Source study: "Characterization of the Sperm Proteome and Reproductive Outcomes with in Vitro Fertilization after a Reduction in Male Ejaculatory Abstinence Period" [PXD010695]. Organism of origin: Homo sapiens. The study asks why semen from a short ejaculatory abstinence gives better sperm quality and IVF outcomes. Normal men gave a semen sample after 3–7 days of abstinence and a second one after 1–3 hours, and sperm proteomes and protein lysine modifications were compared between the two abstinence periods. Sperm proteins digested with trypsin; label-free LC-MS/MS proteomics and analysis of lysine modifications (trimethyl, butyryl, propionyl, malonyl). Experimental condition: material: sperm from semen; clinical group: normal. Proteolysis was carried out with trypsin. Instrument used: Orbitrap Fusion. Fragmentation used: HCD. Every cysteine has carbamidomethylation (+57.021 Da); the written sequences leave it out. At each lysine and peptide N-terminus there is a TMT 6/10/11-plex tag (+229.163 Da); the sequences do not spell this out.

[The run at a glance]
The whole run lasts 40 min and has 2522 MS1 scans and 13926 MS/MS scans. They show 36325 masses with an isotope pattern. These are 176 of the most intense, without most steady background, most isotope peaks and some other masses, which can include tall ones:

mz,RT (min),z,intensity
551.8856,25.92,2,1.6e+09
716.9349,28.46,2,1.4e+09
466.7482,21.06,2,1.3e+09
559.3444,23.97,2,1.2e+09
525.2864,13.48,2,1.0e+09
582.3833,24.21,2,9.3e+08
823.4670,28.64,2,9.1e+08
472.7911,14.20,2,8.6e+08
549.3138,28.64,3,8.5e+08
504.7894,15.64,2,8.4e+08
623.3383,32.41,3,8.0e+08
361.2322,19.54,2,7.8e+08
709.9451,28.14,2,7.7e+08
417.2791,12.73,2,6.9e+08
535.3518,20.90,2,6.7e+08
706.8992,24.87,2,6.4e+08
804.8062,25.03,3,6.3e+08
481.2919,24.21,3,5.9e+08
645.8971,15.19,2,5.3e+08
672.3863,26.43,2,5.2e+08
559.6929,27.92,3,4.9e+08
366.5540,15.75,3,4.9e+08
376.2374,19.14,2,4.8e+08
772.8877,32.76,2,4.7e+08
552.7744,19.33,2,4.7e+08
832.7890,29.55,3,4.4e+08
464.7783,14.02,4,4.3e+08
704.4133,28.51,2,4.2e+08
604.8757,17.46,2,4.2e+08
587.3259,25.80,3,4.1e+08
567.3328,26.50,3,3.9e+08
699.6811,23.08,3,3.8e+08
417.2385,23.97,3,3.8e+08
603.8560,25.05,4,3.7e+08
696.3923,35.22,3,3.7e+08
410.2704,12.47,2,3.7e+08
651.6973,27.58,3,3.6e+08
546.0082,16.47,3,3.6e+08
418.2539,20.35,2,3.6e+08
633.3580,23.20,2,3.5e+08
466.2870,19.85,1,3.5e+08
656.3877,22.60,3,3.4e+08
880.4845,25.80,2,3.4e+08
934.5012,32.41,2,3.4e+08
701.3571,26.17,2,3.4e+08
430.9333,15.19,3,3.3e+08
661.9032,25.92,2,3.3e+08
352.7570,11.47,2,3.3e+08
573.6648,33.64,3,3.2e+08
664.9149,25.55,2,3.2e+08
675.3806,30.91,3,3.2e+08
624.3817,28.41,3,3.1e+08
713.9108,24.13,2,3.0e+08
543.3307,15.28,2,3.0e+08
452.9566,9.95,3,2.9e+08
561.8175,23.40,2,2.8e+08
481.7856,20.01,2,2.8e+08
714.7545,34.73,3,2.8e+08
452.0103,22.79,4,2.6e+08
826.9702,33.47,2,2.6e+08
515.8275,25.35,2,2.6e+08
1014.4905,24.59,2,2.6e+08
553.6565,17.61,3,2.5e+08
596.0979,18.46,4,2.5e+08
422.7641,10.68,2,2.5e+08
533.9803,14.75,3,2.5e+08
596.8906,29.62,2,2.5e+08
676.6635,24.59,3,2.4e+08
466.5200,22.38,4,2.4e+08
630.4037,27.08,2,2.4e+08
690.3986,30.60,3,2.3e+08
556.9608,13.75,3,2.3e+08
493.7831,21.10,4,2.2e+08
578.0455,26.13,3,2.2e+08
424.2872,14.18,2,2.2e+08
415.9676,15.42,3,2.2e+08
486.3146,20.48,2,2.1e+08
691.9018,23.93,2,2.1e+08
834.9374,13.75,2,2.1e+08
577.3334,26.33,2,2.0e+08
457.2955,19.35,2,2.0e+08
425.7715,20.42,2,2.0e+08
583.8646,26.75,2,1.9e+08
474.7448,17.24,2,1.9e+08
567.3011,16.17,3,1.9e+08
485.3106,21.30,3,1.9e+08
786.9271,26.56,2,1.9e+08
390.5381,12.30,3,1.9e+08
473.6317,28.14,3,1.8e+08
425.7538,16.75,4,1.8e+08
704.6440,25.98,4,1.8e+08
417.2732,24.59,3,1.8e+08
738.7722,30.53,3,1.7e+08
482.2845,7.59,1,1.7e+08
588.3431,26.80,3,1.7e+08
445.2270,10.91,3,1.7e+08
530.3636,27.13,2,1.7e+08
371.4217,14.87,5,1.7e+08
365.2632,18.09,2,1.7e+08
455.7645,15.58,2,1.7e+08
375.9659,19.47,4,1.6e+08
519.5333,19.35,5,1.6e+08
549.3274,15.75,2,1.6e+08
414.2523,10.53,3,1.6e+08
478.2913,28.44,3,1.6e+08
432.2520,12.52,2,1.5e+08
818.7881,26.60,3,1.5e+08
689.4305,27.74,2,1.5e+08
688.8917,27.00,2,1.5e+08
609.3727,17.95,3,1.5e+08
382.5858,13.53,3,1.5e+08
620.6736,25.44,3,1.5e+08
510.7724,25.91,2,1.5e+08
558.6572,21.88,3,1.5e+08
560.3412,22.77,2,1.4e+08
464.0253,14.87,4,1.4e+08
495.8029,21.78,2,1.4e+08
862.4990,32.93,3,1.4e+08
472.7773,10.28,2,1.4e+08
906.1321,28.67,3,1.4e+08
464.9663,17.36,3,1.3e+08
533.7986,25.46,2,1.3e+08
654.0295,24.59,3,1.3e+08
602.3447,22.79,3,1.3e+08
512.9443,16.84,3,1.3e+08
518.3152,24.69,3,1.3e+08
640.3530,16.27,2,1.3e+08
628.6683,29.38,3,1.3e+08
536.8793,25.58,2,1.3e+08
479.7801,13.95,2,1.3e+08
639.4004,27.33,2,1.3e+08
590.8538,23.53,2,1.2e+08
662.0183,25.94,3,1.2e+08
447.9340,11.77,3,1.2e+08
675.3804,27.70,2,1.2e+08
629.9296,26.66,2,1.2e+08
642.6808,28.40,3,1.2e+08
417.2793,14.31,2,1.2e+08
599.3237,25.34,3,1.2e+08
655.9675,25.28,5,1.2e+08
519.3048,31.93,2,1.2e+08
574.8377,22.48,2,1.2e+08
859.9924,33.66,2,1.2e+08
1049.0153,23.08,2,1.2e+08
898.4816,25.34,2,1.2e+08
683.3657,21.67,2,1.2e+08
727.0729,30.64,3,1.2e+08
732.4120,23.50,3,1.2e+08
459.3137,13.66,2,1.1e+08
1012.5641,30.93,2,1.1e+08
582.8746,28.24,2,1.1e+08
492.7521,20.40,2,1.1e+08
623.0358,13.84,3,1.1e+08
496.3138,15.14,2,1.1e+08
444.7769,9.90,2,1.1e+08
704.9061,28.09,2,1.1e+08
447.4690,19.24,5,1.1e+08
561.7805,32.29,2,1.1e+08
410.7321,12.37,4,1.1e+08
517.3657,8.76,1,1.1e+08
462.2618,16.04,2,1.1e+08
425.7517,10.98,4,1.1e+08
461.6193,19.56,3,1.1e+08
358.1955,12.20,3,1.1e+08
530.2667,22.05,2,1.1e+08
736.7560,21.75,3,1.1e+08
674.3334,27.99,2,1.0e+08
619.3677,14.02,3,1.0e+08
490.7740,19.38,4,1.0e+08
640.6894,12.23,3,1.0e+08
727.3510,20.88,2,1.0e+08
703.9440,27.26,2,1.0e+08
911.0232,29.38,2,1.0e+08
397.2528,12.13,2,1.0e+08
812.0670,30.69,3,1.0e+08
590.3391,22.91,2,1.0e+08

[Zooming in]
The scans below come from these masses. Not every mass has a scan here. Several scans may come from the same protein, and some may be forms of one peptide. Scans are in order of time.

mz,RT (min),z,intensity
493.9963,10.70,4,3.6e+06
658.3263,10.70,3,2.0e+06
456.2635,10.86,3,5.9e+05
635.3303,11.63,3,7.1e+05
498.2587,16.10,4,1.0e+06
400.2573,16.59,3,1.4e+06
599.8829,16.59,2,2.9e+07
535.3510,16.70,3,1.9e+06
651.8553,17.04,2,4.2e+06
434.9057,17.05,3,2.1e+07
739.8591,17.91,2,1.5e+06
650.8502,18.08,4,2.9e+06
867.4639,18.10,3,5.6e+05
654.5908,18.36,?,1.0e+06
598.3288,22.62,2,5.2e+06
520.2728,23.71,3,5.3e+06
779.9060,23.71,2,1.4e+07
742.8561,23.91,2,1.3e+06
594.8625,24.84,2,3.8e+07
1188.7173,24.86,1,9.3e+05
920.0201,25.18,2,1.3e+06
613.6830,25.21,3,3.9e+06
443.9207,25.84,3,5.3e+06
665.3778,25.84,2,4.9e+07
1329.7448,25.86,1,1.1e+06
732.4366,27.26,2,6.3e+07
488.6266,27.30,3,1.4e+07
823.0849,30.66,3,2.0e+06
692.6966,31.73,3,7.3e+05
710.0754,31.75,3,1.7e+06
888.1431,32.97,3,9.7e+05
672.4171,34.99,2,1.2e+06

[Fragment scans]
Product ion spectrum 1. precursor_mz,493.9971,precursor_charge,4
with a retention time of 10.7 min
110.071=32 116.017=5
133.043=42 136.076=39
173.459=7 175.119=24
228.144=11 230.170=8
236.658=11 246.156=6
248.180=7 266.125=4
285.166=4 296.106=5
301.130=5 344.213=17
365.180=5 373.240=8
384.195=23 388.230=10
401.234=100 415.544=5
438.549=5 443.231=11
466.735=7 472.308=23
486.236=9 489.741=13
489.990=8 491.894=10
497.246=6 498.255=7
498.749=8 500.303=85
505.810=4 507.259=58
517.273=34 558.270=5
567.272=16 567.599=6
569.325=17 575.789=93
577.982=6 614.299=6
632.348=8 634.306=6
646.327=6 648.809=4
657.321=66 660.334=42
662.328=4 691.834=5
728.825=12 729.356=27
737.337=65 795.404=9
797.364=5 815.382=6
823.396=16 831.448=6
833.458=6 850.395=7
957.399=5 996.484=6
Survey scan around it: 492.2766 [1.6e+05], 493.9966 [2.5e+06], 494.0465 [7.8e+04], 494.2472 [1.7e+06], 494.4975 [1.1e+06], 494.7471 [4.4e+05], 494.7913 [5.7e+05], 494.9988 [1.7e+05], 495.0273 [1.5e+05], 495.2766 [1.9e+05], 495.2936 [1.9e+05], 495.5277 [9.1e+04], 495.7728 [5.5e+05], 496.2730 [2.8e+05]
Candidate: NGVCYHQRPDENVR
P(correct): 99%
From: Transmembrane protein 190 (TMEM190, Q8WZ59)
Assignments:
  175.119 y1
  388.230 y3
  517.273 y4
  729.356 y6
  365.180 y6^2+
  443.231 y7^2+
  507.259 y8^2+
  575.789 y9^2+
  384.195 y9^3+
  657.321 y10^2+
  438.549 y10^3+
  737.337 y11^2+
  491.894 y11^3+
  815.382 y13^2+
  344.213 b1
  401.234 b2
  500.303 b3
  660.334 b4
  823.396 b5
  415.544 b8^3+
  486.236 b10^3+
  850.395 b12^2+
  996.484 y8-17
  498.255 y8-18^2+
  498.749 y8-17^2+
  648.809 y10-17^2+
  728.825 y11-17^2+
  662.328 b9-18^2+
  373.240 a2
  472.308 a3
  795.404 a5
  489.741 prec-17^4+
  266.125 int(HQ)
  285.166 int(QR)
  301.130 int(YH)
  497.246 int(QRPD)
  110.071 Imm-H
  133.043 Imm-C(cam)
  136.076 Imm-Y
  230.170 cleaved tag
  489.990 prec-17^4+ isotope

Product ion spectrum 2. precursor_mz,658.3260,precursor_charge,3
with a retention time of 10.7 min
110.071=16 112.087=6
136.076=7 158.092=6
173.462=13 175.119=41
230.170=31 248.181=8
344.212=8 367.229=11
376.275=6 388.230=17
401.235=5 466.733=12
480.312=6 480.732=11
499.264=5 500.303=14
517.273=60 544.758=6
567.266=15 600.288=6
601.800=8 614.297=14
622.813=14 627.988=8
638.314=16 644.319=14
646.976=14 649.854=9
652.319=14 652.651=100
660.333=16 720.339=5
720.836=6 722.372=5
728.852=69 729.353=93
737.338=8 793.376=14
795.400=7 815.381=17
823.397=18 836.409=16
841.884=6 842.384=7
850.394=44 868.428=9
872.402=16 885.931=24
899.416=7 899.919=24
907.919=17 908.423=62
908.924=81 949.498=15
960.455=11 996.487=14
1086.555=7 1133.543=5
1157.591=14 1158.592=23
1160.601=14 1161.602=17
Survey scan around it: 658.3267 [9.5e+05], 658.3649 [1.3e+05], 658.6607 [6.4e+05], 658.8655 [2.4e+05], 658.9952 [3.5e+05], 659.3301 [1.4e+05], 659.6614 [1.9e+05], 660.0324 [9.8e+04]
Same neutral mass as scan 1, at another charge and at about the same time. The peaks in common include that scan's b5, b12^2+, y1, y3, y4, y6, y11^2+ and y13^2+.
Candidate: NGVCYHQRPDENVR
P(correct): 99%
From: Transmembrane protein 190 (TMEM190, Q8WZ59)
Assignments:
  175.119 y1
  388.230 y3
  517.273 y4
  729.353 y6
  737.338 y11^2+
  815.381 y13^2+
  344.212 b1
  401.235 b2
  500.303 b3
  660.333 b4
  823.397 b5
  960.455 b6
  480.732 b6^2+
  544.758 b7^2+
  622.813 b8^2+
  728.852 b10^2+
  793.376 b11^2+
  850.394 b12^2+
  158.092 y1-17
  499.264 y4-18
  868.428 y7-17
  996.487 y8-17
  1133.543 y9-17
  720.339 b10-17^2+
  841.884 b12-17^2+
  795.400 a5
  652.319 prec-18^3+
  652.651 prec-17^3+
  110.071 Imm-H
  112.087 Imm-R-17
  136.076 Imm-Y
  230.170 cleaved tag
  720.836 b10-17^2+ isotope
  842.384 b12-17^2+ isotope

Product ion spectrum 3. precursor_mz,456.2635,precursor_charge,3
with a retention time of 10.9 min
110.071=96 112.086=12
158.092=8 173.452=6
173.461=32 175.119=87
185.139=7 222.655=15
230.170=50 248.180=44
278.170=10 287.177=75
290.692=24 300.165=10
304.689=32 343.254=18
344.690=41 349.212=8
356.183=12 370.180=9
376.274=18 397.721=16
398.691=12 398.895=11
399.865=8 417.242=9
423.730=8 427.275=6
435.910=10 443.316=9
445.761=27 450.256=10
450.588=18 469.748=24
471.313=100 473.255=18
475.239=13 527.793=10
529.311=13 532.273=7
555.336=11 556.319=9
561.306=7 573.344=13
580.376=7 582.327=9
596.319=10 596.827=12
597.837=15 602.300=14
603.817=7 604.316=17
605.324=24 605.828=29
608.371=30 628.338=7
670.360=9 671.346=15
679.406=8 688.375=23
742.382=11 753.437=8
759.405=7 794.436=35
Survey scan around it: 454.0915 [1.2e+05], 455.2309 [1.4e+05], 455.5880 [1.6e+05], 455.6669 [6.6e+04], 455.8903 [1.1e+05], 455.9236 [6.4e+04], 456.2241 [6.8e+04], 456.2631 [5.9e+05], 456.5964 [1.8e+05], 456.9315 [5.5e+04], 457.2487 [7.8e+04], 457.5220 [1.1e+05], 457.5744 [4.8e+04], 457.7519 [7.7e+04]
Candidate: LQHAN(deam)ELRR
P(correct): 99%
From: Cilia- and flagella-associated protein 45 (CFAP45, Q9UL16)
Assignments:
  175.119 y1
  222.655 y3^2+
  573.344 y4
  287.177 y4^2+
  688.375 y5
  344.690 y5^2+
  759.405 y6
  343.254 b1
  471.313 b2
  608.371 b3
  304.689 b3^2+
  679.406 b4
  794.436 b5
  397.721 b5^2+
  158.092 y1-17
  427.275 y3-17
  555.336 y4-18
  556.319 y4-17
  278.170 y4-18^2+
  670.360 y5-18
  671.346 y5-17
  742.382 y6-17
  443.316 a2
  580.376 a3
  450.256 prec-18^3+
  450.588 prec-17^3+
  110.071 Imm-H
  112.086 Imm-R-17
  230.170 cleaved tag

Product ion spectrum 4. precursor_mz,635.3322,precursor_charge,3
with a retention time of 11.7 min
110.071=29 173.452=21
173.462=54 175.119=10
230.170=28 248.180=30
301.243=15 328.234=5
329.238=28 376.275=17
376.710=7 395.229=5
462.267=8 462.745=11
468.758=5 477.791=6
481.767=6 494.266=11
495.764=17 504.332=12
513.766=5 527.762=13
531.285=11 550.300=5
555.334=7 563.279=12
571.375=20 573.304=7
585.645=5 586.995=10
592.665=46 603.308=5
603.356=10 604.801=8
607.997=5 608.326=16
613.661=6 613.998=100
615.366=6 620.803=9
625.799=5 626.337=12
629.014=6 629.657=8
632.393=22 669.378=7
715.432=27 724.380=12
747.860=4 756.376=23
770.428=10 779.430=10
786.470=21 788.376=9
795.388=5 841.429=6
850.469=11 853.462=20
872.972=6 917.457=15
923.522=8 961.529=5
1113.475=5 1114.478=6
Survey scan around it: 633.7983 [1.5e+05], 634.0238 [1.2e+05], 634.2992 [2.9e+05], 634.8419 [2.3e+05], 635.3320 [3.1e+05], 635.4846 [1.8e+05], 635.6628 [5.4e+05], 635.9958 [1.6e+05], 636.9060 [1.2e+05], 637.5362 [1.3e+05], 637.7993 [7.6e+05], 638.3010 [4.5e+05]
Candidate: VPENTM(ox)HAM(ox)QQK
P(correct): 99%
From: Alpha-actinin-1 (ACTN1, P12814)
Assignments:
  376.275 y1
  504.332 y2
  632.393 y3
  779.430 y4
  850.469 y5
  494.266 y6^2+
  788.376 y11^2+
  329.238 b1
  555.334 b3
  669.378 b4
  770.428 b5
  917.457 b6
  527.762 b7^2+
  563.279 b8^2+
  615.366 y3-17
  715.432 y4-64
  786.470 y5-64
  923.522 y6-64
  462.267 y6-64^2+
  756.376 y11-64^2+
  853.462 b6-64
  301.243 a1
  613.998 prec-64^3+
  629.657 prec-17^3+
  110.071 Imm-H
  230.170 cleaved tag

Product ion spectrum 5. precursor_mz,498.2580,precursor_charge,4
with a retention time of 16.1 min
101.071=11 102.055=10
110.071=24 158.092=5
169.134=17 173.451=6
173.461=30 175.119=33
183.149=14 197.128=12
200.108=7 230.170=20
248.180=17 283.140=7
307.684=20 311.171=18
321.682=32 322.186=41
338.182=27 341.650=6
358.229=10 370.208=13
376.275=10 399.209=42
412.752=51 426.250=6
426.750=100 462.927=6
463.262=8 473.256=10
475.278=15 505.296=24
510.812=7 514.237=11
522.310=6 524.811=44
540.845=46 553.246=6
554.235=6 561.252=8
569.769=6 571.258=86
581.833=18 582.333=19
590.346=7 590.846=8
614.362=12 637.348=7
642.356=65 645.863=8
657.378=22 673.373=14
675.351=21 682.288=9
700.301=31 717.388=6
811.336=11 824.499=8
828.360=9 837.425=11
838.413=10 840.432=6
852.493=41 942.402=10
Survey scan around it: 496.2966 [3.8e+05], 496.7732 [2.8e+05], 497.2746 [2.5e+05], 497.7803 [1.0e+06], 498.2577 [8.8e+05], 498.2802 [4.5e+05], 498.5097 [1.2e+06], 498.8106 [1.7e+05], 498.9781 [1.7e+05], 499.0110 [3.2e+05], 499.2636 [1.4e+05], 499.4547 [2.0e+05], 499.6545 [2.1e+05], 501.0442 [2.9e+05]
Candidate: QFHPLPVNQEGDSHR
P(correct): 99%
From: FGGY carbohydrate kinase domain-containing protein (FGGY, Q96C11)
Assignments:
  175.119 y1
  399.209 y3
  200.108 y3^2+
  514.237 y4
  571.258 y5
  700.301 y6
  828.360 y7
  942.402 y8
  569.769 y10^2+
  358.229 b1
  505.296 b2
  642.356 b3
  321.682 b3^2+
  370.208 b4^2+
  852.493 b5
  426.750 b5^2+
  475.278 b6^2+
  524.811 b7^2+
  581.833 b8^2+
  645.863 b9^2+
  158.092 y1-17
  553.246 y5-18
  554.235 y5-17
  682.288 y6-18
  341.650 y6-18^2+
  811.336 y7-17
  561.252 y10-17^2+
  637.348 b9-17^2+
  614.362 a3
  824.499 a5
  169.134 int(PV-28)
  197.128 int(PV)
  311.171 int(PVN)
  101.071 Imm-Q
  102.055 Imm-E
  110.071 Imm-H
  230.170 cleaved tag
  582.333 b8^2+ isotope

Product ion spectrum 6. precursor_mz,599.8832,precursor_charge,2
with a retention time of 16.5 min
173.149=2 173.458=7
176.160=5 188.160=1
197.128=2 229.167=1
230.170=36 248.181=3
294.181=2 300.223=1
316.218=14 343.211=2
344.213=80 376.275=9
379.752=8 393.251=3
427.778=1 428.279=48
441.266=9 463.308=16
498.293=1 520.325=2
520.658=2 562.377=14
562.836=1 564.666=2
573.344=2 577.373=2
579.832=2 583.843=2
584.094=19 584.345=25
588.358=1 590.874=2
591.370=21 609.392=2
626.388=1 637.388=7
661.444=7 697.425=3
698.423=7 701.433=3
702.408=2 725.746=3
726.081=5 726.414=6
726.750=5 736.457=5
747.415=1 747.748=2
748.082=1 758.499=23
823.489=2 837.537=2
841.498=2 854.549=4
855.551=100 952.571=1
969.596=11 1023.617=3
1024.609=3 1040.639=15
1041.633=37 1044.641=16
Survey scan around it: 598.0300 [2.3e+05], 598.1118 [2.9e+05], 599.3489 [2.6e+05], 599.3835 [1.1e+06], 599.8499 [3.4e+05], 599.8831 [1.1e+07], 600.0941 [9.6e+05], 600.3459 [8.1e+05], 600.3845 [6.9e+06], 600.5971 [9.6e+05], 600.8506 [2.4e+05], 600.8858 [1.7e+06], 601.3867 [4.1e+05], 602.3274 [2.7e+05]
Candidate: NPPVVSK
P(correct): 99%
From: Bifunctional epoxide hydrolase 2 (EPHX2, P34913)
Assignments:
  376.275 y1
  463.308 y2
  562.377 y3
  661.444 y4
  758.499 y5
  379.752 y5^2+
  855.551 y6
  428.279 y6^2+
  344.213 b1
  441.266 b2
  637.388 b4
  736.457 b5
  823.489 b6
  837.537 y6-18
  316.218 a1
  609.392 a4
  590.874 prec-18^2+
  591.370 prec-17^2+
  197.128 int(PV)
  294.181 int(PPV)
  393.251 int(PPVV)
  230.170 cleaved tag

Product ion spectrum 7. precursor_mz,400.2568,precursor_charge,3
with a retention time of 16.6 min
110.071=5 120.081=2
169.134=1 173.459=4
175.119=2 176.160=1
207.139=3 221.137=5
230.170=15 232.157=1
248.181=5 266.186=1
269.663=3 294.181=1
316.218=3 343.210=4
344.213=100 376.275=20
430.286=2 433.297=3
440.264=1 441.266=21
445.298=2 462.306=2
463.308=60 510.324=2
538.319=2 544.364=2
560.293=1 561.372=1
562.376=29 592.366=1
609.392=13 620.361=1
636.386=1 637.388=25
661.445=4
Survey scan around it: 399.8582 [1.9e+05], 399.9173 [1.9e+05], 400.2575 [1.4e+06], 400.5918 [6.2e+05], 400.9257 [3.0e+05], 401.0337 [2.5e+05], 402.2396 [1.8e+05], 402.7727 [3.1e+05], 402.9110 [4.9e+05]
The same neutral mass as scan 6, at another charge and at about the same time. The peaks in common include scan 6's b1, b2, b4, y1, y2, y3 and y4.
Candidate: NPPVVSK
P(correct): 99%
From: Bifunctional epoxide hydrolase 2 (EPHX2, P34913)
Assignments:
  376.275 y1
  463.308 y2
  232.157 y2^2+
  562.376 y3
  661.445 y4
  344.213 b1
  441.266 b2
  538.319 b3
  637.388 b4
  445.298 y2-18
  544.364 y3-18
  620.361 b4-17
  316.218 a1
  510.324 a3
  609.392 a4
  294.181 int(PPV)
  230.170 cleaved tag

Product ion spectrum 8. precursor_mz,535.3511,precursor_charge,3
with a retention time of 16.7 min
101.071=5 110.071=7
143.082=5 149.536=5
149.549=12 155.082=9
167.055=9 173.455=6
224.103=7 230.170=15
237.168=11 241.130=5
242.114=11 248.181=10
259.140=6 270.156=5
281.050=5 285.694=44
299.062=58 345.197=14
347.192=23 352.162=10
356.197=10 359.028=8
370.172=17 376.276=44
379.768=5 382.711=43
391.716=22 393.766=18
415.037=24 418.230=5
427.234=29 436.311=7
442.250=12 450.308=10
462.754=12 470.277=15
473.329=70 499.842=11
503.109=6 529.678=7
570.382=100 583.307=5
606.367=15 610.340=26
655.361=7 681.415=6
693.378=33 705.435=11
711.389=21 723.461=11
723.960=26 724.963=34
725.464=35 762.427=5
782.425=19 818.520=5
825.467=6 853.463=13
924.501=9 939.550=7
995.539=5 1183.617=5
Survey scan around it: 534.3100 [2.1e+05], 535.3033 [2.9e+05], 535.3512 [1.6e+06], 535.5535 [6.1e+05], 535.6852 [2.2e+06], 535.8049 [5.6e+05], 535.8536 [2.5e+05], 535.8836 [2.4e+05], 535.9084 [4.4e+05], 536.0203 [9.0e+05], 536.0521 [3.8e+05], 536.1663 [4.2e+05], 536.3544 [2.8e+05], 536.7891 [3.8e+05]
Candidate: KAQIVTEK
P(correct): 90%
From: Reticulon-4 (RTN4, Q9NQC3)
Assignments:
  376.276 y1
  606.367 y3
  705.435 y4
  818.520 y5
  393.766 b3^2+
  450.308 b4^2+
  499.842 b5^2+
  529.678 prec-17^3+
  101.071 Imm-Q
  230.170 cleaved tag

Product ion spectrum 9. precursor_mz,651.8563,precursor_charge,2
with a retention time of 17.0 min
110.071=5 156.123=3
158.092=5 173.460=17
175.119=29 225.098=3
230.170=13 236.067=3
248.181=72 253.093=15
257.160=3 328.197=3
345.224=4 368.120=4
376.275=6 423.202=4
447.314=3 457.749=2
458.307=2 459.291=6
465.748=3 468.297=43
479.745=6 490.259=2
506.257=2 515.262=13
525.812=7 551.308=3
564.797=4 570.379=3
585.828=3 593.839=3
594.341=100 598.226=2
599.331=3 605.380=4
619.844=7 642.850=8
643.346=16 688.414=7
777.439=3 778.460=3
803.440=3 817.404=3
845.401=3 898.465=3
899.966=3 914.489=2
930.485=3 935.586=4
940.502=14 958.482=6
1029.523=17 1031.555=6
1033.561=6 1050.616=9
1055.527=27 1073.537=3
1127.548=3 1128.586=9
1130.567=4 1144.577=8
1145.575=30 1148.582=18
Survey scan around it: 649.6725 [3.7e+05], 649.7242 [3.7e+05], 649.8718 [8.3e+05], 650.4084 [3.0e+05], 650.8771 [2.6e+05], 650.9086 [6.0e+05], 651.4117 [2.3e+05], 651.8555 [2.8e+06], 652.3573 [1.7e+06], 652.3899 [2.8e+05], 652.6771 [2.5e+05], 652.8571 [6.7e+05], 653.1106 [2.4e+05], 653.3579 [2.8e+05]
Candidate: DHDTFLAVR
P(correct): 95%
From: Vesicular integral-membrane protein VIP36 (LMAN2, Q12907)
Assignments:
  175.119 y1
  345.224 y3
  458.307 y4
  605.380 y5
  845.401 b5
  423.202 b5^2+
  958.482 b6
  479.745 b6^2+
  1029.523 b7
  515.262 b7^2+
  1128.586 b8
  564.797 b8^2+
  158.092 y1-17
  257.160 y2-17
  328.197 y3-17
  688.414 y6-18
  803.440 y7-18
  940.502 y8-18
  506.257 b7-18^2+
  817.404 a5
  930.485 a6
  642.850 prec-18^2+
  643.346 prec-17^2+
  110.071 Imm-H
  230.170 cleaved tag

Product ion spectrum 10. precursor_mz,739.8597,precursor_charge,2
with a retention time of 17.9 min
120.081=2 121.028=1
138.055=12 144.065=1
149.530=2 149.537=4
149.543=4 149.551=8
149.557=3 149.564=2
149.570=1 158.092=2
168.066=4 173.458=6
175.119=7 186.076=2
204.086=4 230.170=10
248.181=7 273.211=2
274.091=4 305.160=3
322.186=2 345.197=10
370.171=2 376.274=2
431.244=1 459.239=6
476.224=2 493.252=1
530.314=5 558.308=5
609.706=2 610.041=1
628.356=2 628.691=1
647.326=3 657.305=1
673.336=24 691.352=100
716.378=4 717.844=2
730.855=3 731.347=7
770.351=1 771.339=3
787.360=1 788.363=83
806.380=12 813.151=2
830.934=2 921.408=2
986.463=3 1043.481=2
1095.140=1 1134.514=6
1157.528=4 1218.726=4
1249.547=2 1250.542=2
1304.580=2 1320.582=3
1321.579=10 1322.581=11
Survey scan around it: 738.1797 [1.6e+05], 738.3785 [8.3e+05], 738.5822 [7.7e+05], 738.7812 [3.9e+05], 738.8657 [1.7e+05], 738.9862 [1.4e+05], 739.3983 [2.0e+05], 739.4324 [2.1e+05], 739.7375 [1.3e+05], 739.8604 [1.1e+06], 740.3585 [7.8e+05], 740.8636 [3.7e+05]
Candidate: DNVDDPTGNFR
P(correct): 99%
From: Vesicular integral-membrane protein VIP36 (LMAN2, Q12907)
Assignments:
  175.119 y1
  322.186 y2
  493.252 y4
  691.352 y6
  806.380 y7
  921.408 y8
  1134.514 y10
  345.197 b1
  459.239 b2
  558.308 b3
  673.336 b4
  788.363 b5
  986.463 b7
  1043.481 b8
  1157.528 b9
  158.092 y1-17
  305.160 y2-17
  476.224 y4-17
  770.351 b5-18
  771.339 b5-17
  431.244 a2
  530.314 a3
  730.855 prec-18^2+
  731.347 prec-17^2+
  370.171 int(PTGN)
  120.081 Imm-F
  230.170 cleaved tag

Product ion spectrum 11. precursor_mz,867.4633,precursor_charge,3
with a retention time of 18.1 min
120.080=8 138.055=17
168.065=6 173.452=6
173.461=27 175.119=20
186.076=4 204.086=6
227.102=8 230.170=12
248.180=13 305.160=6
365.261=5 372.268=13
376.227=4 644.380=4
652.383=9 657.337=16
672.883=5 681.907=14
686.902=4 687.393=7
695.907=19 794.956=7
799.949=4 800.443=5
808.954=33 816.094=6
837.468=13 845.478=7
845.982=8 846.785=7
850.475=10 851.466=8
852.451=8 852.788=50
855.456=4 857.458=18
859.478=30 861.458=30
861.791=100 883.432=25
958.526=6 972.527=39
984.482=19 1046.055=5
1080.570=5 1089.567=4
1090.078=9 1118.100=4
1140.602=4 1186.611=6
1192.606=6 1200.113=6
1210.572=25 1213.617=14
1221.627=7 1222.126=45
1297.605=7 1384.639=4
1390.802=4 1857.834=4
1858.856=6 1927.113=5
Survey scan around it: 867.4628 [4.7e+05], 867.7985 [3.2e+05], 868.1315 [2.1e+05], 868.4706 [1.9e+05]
Candidate: KRPTSTSSSPETPEFSTFR
P(correct): 99%
From: Protein HIDE1 (HIDE1, A8MVS5)
Assignments:
  175.119 y1
  657.337 y5
  883.432 y7
  984.482 y8
  1210.572 y10
  1297.605 y11
  1384.639 y12
  1857.834 y17
  372.268 b2^2+
  652.383 b8^2+
  1390.802 b9
  695.907 b9^2+
  808.954 b11^2+
  859.478 b12^2+
  972.527 b14^2+
  1046.055 b15^2+
  1089.567 b16^2+
  305.160 y2-17
  686.902 b9-18^2+
  687.393 b9-17^2+
  799.949 b11-18^2+
  800.443 b11-17^2+
  850.475 b12-18^2+
  1080.570 b16-18^2+
  861.458 prec-18^3+
  861.791 prec-17^3+
  227.102 int(PE)
  120.080 Imm-F
  230.170 cleaved tag
  1090.078 b16^2+ isotope

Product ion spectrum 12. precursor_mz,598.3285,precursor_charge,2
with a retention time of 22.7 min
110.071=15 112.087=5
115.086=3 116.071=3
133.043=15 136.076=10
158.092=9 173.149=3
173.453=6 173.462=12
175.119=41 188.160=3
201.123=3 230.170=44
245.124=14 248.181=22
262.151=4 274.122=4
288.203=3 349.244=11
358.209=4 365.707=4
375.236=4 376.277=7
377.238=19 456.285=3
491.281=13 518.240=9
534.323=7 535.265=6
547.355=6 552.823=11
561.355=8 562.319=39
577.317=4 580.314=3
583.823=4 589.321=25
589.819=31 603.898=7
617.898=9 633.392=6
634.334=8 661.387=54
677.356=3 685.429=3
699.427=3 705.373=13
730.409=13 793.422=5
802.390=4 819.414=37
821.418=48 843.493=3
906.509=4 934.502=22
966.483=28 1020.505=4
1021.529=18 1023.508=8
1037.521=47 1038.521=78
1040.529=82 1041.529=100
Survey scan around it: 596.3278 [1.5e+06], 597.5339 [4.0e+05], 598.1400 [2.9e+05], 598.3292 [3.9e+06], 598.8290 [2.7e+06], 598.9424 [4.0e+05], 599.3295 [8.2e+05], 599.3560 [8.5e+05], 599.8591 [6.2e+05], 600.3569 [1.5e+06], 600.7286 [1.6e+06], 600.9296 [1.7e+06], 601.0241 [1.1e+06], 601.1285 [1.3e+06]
Candidate: FNAVCLSR
P(correct): 99%
From: Agrin (AGRN, O00468)
Assignments:
  175.119 y1
  262.151 y2
  375.236 y3
  535.265 y4
  634.334 y5
  705.373 y6
  819.414 y7
  377.238 b1
  491.281 b2
  562.319 b3
  661.387 b4
  821.418 b5
  934.502 b6
  1021.529 b7
  158.092 y1-17
  245.124 y2-17
  358.209 y3-17
  518.240 y4-17
  802.390 y7-17
  349.244 a1
  534.323 a3
  633.392 a4
  793.422 a5
  906.509 a6
  589.321 prec-18^2+
  589.819 prec-17^2+
  201.123 int(LS)
  274.122 int(CL)
  112.087 Imm-R-17
  133.043 Imm-C(cam)
  230.170 cleaved tag

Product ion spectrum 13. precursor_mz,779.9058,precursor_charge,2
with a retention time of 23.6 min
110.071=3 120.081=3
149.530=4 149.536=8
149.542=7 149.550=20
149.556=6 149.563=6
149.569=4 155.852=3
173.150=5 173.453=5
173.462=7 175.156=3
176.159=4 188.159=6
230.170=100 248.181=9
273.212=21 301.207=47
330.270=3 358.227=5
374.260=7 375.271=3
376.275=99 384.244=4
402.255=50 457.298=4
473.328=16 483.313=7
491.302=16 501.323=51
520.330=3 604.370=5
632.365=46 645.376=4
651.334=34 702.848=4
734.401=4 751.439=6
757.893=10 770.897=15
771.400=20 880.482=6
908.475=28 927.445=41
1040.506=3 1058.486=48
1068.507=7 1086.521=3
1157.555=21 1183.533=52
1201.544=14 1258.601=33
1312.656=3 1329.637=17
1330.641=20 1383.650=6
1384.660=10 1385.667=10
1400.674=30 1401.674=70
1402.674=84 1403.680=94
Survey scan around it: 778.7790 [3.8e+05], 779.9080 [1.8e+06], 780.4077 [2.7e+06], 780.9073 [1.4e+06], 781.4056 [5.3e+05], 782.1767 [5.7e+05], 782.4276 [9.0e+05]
Candidate: ATVMFECDK
P(correct): 99%
From: Membrane cofactor protein (CD46, P15529)
Assignments:
  376.275 y1
  491.302 y2
  651.334 y3
  927.445 y5
  1058.486 y6
  1157.555 y7
  1258.601 y8
  301.207 b1
  402.255 b2
  501.323 b3
  632.365 b4
  908.475 b6
  1068.507 b7
  1183.533 b8
  384.244 b2-18
  483.313 b3-18
  273.212 a1
  374.260 a2
  473.328 a3
  604.370 a4
  880.482 a6
  1040.506 a7
  770.897 prec-18^2+
  120.081 Imm-F
  230.170 cleaved tag
  771.400 prec-18^2+ isotope

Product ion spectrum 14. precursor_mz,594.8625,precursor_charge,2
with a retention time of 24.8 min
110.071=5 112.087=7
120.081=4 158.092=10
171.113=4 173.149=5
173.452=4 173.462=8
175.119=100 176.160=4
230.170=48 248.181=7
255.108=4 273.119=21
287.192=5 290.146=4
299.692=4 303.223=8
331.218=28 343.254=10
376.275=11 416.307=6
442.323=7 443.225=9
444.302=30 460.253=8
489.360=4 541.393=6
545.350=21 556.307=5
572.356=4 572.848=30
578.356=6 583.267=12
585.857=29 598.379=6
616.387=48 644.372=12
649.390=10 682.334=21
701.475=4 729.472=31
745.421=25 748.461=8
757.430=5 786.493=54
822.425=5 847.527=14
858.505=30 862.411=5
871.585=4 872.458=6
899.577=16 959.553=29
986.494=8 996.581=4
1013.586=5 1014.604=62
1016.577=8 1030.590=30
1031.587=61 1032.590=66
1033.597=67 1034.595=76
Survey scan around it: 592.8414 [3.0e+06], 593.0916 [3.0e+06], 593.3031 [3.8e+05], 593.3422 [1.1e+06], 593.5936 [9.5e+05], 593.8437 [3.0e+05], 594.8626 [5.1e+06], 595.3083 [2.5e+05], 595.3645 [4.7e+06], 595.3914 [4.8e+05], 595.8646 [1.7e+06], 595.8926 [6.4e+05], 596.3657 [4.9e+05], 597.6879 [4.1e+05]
Candidate: TLTALGLDR
P(correct): 99%
From: Cilia- and flagella-associated protein 45 (CFAP45, Q9UL16)
Assignments:
  175.119 y1
  290.146 y2
  460.253 y4
  644.372 y6
  745.421 y7
  858.505 y8
  331.218 b1
  444.302 b2
  545.350 b3
  616.387 b4
  729.472 b5
  786.493 b6
  899.577 b7
  1014.604 b8
  158.092 y1-17
  273.119 y2-17
  443.225 y4-17
  556.307 y5-17
  598.379 b4-18
  303.223 a1
  416.307 a2
  701.475 a5
  871.585 a7
  585.857 prec-18^2+
  171.113 int(LG)
  112.087 Imm-R-17
  230.170 cleaved tag
Probable second peptide in the scan: IVVAMAK/2 at m/z 595.39, with y1 376.275, b2 442.323, b3 541.393, y3 578.356, y4 649.390, y5 748.461, y6 847.527

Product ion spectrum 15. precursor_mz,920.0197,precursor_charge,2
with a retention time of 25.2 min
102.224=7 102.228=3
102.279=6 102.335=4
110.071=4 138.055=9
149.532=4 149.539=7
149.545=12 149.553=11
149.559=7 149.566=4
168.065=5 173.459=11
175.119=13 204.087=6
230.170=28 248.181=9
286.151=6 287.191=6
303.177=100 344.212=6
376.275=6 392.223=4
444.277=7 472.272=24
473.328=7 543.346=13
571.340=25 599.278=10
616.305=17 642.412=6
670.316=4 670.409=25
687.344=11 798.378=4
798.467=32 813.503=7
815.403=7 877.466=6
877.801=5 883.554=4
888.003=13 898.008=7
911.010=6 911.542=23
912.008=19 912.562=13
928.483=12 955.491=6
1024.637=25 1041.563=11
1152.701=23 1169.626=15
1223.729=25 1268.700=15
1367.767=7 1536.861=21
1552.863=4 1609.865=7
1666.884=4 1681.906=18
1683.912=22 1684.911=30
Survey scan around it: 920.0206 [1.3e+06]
Candidate: GGQVVQLLQAPTDQR
P(correct): 99%
From: Protein HIDE1 (HIDE1, A8MVS5)
Assignments:
  175.119 y1
  303.177 y2
  616.305 y5
  687.344 y6
  815.403 y7
  928.483 y8
  1041.563 y9
  1169.626 y10
  1268.700 y11
  1367.767 y12
  287.191 b1
  344.212 b2
  472.272 b3
  571.340 b4
  670.409 b5
  798.467 b6
  911.542 b7
  1024.637 b8
  1152.701 b9
  1223.729 b10
  1536.861 b13
  286.151 y2-17
  599.278 y5-17
  670.316 y6-17
  798.378 y7-17
  444.277 a3
  543.346 a4
  642.412 a5
  883.554 a7
  911.010 prec-18^2+
  230.170 cleaved tag

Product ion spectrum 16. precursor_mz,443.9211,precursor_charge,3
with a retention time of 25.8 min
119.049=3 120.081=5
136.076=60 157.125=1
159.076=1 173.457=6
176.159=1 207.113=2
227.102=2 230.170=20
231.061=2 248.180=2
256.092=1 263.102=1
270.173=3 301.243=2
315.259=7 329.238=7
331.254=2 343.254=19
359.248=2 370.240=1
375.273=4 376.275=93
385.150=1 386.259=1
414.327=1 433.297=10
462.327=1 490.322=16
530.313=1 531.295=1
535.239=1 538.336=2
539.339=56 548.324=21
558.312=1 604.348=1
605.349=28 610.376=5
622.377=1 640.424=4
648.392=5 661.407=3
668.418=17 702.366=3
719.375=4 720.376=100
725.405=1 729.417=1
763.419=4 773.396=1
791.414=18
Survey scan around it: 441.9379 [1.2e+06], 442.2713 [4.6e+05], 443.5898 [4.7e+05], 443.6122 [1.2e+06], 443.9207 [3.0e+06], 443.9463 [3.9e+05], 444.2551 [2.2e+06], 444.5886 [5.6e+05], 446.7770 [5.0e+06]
Candidate: IFDDAYK
P(correct): 99%
From: Vesicle-fusing ATPase (NSF, P46459)
Assignments:
  376.275 y1
  539.339 y2
  270.173 y2^2+
  610.376 y3
  725.405 y4
  343.254 b1
  490.322 b2
  605.349 b3
  720.376 b4
  791.414 b5
  359.248 y1-17
  702.366 b4-18
  773.396 b5-18
  315.259 a1
  462.327 a2
  763.419 a5
  231.061 int(DD)
  263.102 int(FD)
  120.081 Imm-F
  136.076 Imm-Y
  230.170 cleaved tag

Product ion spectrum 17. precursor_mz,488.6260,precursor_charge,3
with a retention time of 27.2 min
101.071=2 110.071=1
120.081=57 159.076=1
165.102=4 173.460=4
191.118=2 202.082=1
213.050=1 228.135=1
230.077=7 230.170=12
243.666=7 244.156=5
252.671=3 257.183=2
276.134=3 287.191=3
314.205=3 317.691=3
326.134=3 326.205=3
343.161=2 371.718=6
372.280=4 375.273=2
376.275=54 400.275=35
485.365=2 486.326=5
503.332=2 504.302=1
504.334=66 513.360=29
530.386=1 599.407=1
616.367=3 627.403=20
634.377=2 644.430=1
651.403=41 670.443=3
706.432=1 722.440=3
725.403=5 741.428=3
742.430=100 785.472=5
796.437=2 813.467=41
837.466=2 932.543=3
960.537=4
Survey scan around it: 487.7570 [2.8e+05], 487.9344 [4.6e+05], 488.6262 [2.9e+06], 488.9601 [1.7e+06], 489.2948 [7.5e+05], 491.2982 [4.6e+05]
Candidate: GLLNDAFQK
P(correct): 99%
From: Bifunctional epoxide hydrolase 2 (EPHX2, P34913)
Assignments:
  376.275 y1
  504.334 y2
  252.671 y2^2+
  651.403 y3
  326.205 y3^2+
  722.440 y4
  837.466 y5
  287.191 b1
  400.275 b2
  513.360 b3
  627.403 b4
  742.430 b5
  813.467 b6
  960.537 b7
  486.326 y2-18
  244.156 y2-17^2+
  634.377 y3-17
  317.691 y3-17^2+
  725.403 b5-17
  796.437 b6-17
  372.280 a2
  485.365 a3
  599.407 a4
  785.472 a6
  932.543 a7
  202.082 int(ND-28)
  228.135 int(LN)
  230.077 int(ND)
  276.134 int(FQ)
  343.161 int(LND)
  101.071 Imm-Q
  120.081 Imm-F
  230.170 cleaved tag

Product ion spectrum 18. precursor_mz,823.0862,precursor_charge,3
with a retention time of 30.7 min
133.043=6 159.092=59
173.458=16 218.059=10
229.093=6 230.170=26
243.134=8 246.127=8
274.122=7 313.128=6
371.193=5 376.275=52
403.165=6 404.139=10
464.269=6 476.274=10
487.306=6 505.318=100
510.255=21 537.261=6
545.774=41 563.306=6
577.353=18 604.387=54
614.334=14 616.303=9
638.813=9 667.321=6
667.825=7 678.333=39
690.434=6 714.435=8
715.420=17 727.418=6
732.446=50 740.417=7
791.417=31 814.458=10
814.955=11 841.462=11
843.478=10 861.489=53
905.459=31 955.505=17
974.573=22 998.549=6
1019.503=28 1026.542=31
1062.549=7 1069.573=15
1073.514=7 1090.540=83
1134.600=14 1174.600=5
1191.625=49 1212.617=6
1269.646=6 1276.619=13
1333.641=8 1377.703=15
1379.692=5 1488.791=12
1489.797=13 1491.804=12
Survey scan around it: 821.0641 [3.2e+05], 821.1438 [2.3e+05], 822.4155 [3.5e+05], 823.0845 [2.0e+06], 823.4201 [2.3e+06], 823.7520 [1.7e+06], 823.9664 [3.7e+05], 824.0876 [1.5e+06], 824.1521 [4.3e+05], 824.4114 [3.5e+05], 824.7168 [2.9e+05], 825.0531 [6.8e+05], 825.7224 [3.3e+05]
Candidate: M(ox)VSDINNAWGCLEQVEK
P(correct): 99%
From: Alpha-actinin-1 (ACTN1, P12814)
Assignments:
  376.275 y1
  505.318 y2
  604.387 y3
  732.446 y4
  861.489 y5
  974.573 y6
  1134.600 y7
  1191.625 y8
  1377.703 y9
  476.274 b2
  563.306 b3
  678.333 b4
  791.417 b5
  905.459 b6
  1019.503 b7
  1090.540 b8
  1276.619 b9
  1333.641 b10
  487.306 y2-18
  714.435 y4-18
  715.420 y4-17
  843.478 y5-18
  1174.600 y8-17
  614.334 b4-64
  727.418 b5-64
  841.462 b6-64
  955.505 b7-64
  1026.542 b8-64
  1073.514 b8-17
  1212.617 b9-64
  1269.646 b10-64
  1062.549 a8
  218.059 int(GC)
  229.093 int(NN)
  243.134 int(LE)
  246.127 int(CL-28)
  274.122 int(CL)
  371.193 int(LEQ)
  403.165 int(CLE)
  404.139 int(WGC)
  133.043 Imm-C(cam)
  159.092 Imm-W
  230.170 cleaved tag
Probable second peptide in the scan: SFLYSELSNK/2 at m/z 823.46, with b2 464.269, b3 577.353, y4 690.434, b4 740.417, b7 1069.573

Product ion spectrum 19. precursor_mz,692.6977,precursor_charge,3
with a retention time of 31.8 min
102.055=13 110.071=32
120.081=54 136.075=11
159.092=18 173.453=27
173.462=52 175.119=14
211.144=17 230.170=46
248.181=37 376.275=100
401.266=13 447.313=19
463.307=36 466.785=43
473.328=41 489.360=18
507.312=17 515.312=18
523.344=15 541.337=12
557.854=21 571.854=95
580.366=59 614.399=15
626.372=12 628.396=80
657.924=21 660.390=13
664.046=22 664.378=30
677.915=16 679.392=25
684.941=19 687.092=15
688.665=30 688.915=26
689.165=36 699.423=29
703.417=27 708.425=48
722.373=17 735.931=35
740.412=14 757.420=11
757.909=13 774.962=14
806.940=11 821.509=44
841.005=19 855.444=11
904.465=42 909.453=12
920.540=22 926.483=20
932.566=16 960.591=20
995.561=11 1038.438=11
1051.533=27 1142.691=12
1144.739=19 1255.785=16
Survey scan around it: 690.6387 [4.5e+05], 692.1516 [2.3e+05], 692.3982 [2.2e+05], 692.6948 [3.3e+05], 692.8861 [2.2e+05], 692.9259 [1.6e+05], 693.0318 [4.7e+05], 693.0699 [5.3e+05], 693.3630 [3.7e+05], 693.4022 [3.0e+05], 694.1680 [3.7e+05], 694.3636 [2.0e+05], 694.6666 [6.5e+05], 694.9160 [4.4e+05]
Candidate: M(ox)IGLEDFVADNYSK
P(correct): 99%
From: FGGY carbohydrate kinase domain-containing protein (FGGY, Q96C11)
Assignments:
  376.275 y1
  463.307 y2
  626.372 y3
  740.412 y4
  855.444 y5
  926.483 y6
  660.390 b4
  904.465 b6
  1051.533 b7
  909.453 y6-17
  102.055 Imm-E
  120.081 Imm-F
  136.075 Imm-Y
  230.170 cleaved tag

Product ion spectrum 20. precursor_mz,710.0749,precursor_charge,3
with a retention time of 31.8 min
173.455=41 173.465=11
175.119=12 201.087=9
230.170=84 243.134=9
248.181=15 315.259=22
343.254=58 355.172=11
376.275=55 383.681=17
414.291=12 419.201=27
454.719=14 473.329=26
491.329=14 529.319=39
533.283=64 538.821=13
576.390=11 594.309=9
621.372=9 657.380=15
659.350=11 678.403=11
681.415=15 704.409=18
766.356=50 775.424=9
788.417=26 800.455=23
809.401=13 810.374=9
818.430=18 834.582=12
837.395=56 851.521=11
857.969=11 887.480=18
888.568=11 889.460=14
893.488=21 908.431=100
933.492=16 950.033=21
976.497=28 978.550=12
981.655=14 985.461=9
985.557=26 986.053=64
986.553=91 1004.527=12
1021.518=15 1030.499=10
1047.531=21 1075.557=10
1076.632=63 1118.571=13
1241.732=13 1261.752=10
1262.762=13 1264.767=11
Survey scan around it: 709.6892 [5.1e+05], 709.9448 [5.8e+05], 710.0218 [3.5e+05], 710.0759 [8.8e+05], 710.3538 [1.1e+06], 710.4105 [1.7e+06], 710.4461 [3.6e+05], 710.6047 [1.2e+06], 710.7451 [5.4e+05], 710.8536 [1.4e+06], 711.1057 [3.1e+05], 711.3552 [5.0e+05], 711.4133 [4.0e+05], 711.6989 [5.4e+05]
Candidate: LADQMVMEFTKK
P(correct): 99%
From: Cilia- and flagella-associated protein 45 (CFAP45, Q9UL16)
Assignments:
  376.275 y1
  834.582 y3
  981.655 y4
  491.329 y4^2+
  1241.732 y6
  621.372 y6^2+
  800.455 y9^2+
  857.969 y10^2+
  893.488 y11^2+
  343.254 b1
  414.291 b2
  529.319 b3
  657.380 b4
  788.417 b5
  887.480 b6
  315.259 a1
  230.170 cleaved tag

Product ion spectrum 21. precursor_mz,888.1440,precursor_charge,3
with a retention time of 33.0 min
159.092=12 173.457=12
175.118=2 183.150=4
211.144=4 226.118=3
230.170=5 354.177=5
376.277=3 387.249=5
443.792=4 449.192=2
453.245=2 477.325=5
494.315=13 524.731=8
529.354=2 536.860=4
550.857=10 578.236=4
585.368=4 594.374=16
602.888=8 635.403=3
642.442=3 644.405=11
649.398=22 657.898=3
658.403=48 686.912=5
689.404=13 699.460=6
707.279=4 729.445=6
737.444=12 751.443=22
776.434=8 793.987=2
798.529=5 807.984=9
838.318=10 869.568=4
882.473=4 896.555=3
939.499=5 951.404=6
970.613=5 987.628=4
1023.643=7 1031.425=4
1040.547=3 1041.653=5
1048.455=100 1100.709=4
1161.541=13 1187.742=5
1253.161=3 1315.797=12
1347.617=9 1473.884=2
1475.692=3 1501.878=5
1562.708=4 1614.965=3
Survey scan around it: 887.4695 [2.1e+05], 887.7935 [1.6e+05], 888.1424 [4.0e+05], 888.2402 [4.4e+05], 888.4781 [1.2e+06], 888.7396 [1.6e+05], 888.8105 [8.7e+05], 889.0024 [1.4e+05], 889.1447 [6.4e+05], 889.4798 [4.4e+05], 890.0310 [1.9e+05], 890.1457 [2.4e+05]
Candidate: KGEITLSQWIPLMEENCR
P(correct): 99%
From: Bifunctional epoxide hydrolase 2 (EPHX2, P34913)
Assignments:
  175.118 y1
  449.192 y3
  578.236 y4
  707.279 y5
  838.318 y6
  951.404 y7
  1048.455 y8
  524.731 y8^2+
  1161.541 y9
  1347.617 y10
  1562.708 y12
  387.249 b3^2+
  443.792 b4^2+
  987.628 b5
  494.315 b5^2+
  1100.709 b6
  550.857 b6^2+
  1187.742 b7
  594.374 b7^2+
  1315.797 b8
  658.403 b8^2+
  1501.878 b9
  751.443 b9^2+
  1614.965 b10
  807.984 b10^2+
  1031.425 y8-17
  585.368 b7-18^2+
  649.398 b8-18^2+
  1473.884 a9
  882.473 prec-17^3+
  183.150 int(IP-28)
  211.144 int(IP)
  159.092 Imm-W
  230.170 cleaved tag

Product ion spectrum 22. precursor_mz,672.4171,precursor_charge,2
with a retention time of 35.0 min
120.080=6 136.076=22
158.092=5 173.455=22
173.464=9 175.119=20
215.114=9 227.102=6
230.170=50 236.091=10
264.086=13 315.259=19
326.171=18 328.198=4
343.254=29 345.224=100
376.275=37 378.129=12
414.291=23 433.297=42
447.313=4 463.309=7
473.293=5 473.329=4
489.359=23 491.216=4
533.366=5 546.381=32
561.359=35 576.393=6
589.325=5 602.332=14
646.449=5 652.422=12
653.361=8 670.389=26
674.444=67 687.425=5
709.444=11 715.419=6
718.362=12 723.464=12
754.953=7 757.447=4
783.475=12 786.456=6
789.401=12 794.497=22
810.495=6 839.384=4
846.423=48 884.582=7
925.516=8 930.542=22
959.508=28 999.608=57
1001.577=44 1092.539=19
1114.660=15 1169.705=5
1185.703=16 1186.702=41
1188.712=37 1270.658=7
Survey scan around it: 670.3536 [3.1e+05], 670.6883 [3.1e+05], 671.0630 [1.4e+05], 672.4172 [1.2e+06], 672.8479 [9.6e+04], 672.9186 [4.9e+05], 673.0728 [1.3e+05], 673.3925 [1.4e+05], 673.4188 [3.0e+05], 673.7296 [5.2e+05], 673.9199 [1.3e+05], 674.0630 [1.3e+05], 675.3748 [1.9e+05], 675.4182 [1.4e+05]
Candidate: LAFLPLDLGR
P(correct): 99%
From: Leucine-rich repeat-containing protein 28 (LRRC28, Q86X40)
Assignments:
  175.119 y1
  345.224 y3
  670.389 y6
  783.475 y7
  930.542 y8
  1001.577 y9
  343.254 b1
  414.291 b2
  561.359 b3
  674.444 b4
  884.582 b6
  999.608 b7
  1169.705 b9
  158.092 y1-17
  215.114 y2-17
  328.198 y3-17
  653.361 y6-17
  315.259 a1
  533.366 a3
  646.449 a4
  326.171 int(PLD)
  120.080 Imm-F
  230.170 cleaved tag

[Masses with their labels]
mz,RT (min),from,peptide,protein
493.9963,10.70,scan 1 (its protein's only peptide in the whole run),NGVCYHQRPDENVR,TMEM190 (rests on one peptide)
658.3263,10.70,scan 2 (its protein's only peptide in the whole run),NGVCYHQRPDENVR,TMEM190 (rests on one peptide)
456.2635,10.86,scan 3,LQHAN(deam)ELRR,CFAP45
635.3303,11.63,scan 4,VPENTM(ox)HAM(ox)QQK,ACTN1
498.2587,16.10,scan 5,QFHPLPVNQEGDSHR,FGGY
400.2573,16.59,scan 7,NPPVVSK,EPHX2
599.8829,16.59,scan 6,NPPVVSK,EPHX2
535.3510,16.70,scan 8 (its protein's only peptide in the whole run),KAQIVTEK,RTN4 (rests on one peptide)
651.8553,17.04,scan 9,DHDTFLAVR,LMAN2
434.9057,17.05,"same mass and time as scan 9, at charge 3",DHDTFLAVR,LMAN2
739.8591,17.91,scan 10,DNVDDPTGNFR,LMAN2
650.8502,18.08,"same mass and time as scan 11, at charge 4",KRPTSTSSSPETPEFSTFR,HIDE1
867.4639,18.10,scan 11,KRPTSTSSSPETPEFSTFR,HIDE1
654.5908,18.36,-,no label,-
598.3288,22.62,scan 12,FNAVCLSR,AGRN
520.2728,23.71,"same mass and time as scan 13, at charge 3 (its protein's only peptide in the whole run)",ATVMFECDK,CD46 (rests on one peptide)
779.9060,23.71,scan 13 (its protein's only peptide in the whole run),ATVMFECDK,CD46 (rests on one peptide)
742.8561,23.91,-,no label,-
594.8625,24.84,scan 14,TLTALGLDR,CFAP45
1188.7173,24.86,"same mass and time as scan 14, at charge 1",TLTALGLDR,CFAP45
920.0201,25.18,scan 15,GGQVVQLLQAPTDQR,HIDE1
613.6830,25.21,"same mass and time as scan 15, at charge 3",GGQVVQLLQAPTDQR,HIDE1
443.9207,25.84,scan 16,IFDDAYK,NSF
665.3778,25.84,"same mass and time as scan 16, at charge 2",IFDDAYK,NSF
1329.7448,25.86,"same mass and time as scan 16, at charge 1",IFDDAYK,NSF
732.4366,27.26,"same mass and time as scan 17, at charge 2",GLLNDAFQK,EPHX2
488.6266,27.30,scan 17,GLLNDAFQK,EPHX2
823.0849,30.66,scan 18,M(ox)VSDINNAWGCLEQVEK,ACTN1
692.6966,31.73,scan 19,M(ox)IGLEDFVADNYSK,FGGY
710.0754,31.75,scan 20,LADQMVMEFTKK,CFAP45
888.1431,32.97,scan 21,KGEITLSQWIPLMEENCR,EPHX2
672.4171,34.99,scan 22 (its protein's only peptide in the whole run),LAFLPLDLGR,LRRC28 (rests on one peptide)

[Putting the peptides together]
- Scans 3, 14 and 20: 3 peptides of Cilia- and flagella-associated protein 45 (CFAP45, Q9UL16). These scans cover residues 66-74, 335-346 and 472-480 of its 551 residues.
- Scans 4 and 18: 2 peptides of Alpha-actinin-1 (ACTN1, P12814). These scans cover residues 301-312 and 360-376 of its 892 residues.
- Scans 5 and 19: 2 peptides of FGGY carbohydrate kinase domain-containing protein (FGGY, Q96C11). These scans cover residues 95-109 and 209-222 of its 551 residues.
- Scans 6, 7, 17 and 21: 3 peptides of Bifunctional epoxide hydrolase 2 (EPHX2, P34913). These scans cover residues 35-43, 55-72 and 548-554 of its 555 residues.
- Scans 9 and 10: 2 peptides of Vesicular integral-membrane protein VIP36 (LMAN2, Q12907). These scans cover residues 210-218 and 304-314 of its 356 residues.
- Scans 11 and 15: 2 peptides of Protein HIDE1 (HIDE1, A8MVS5). These scans cover residues 54-68 and 209-227 of its 230 residues.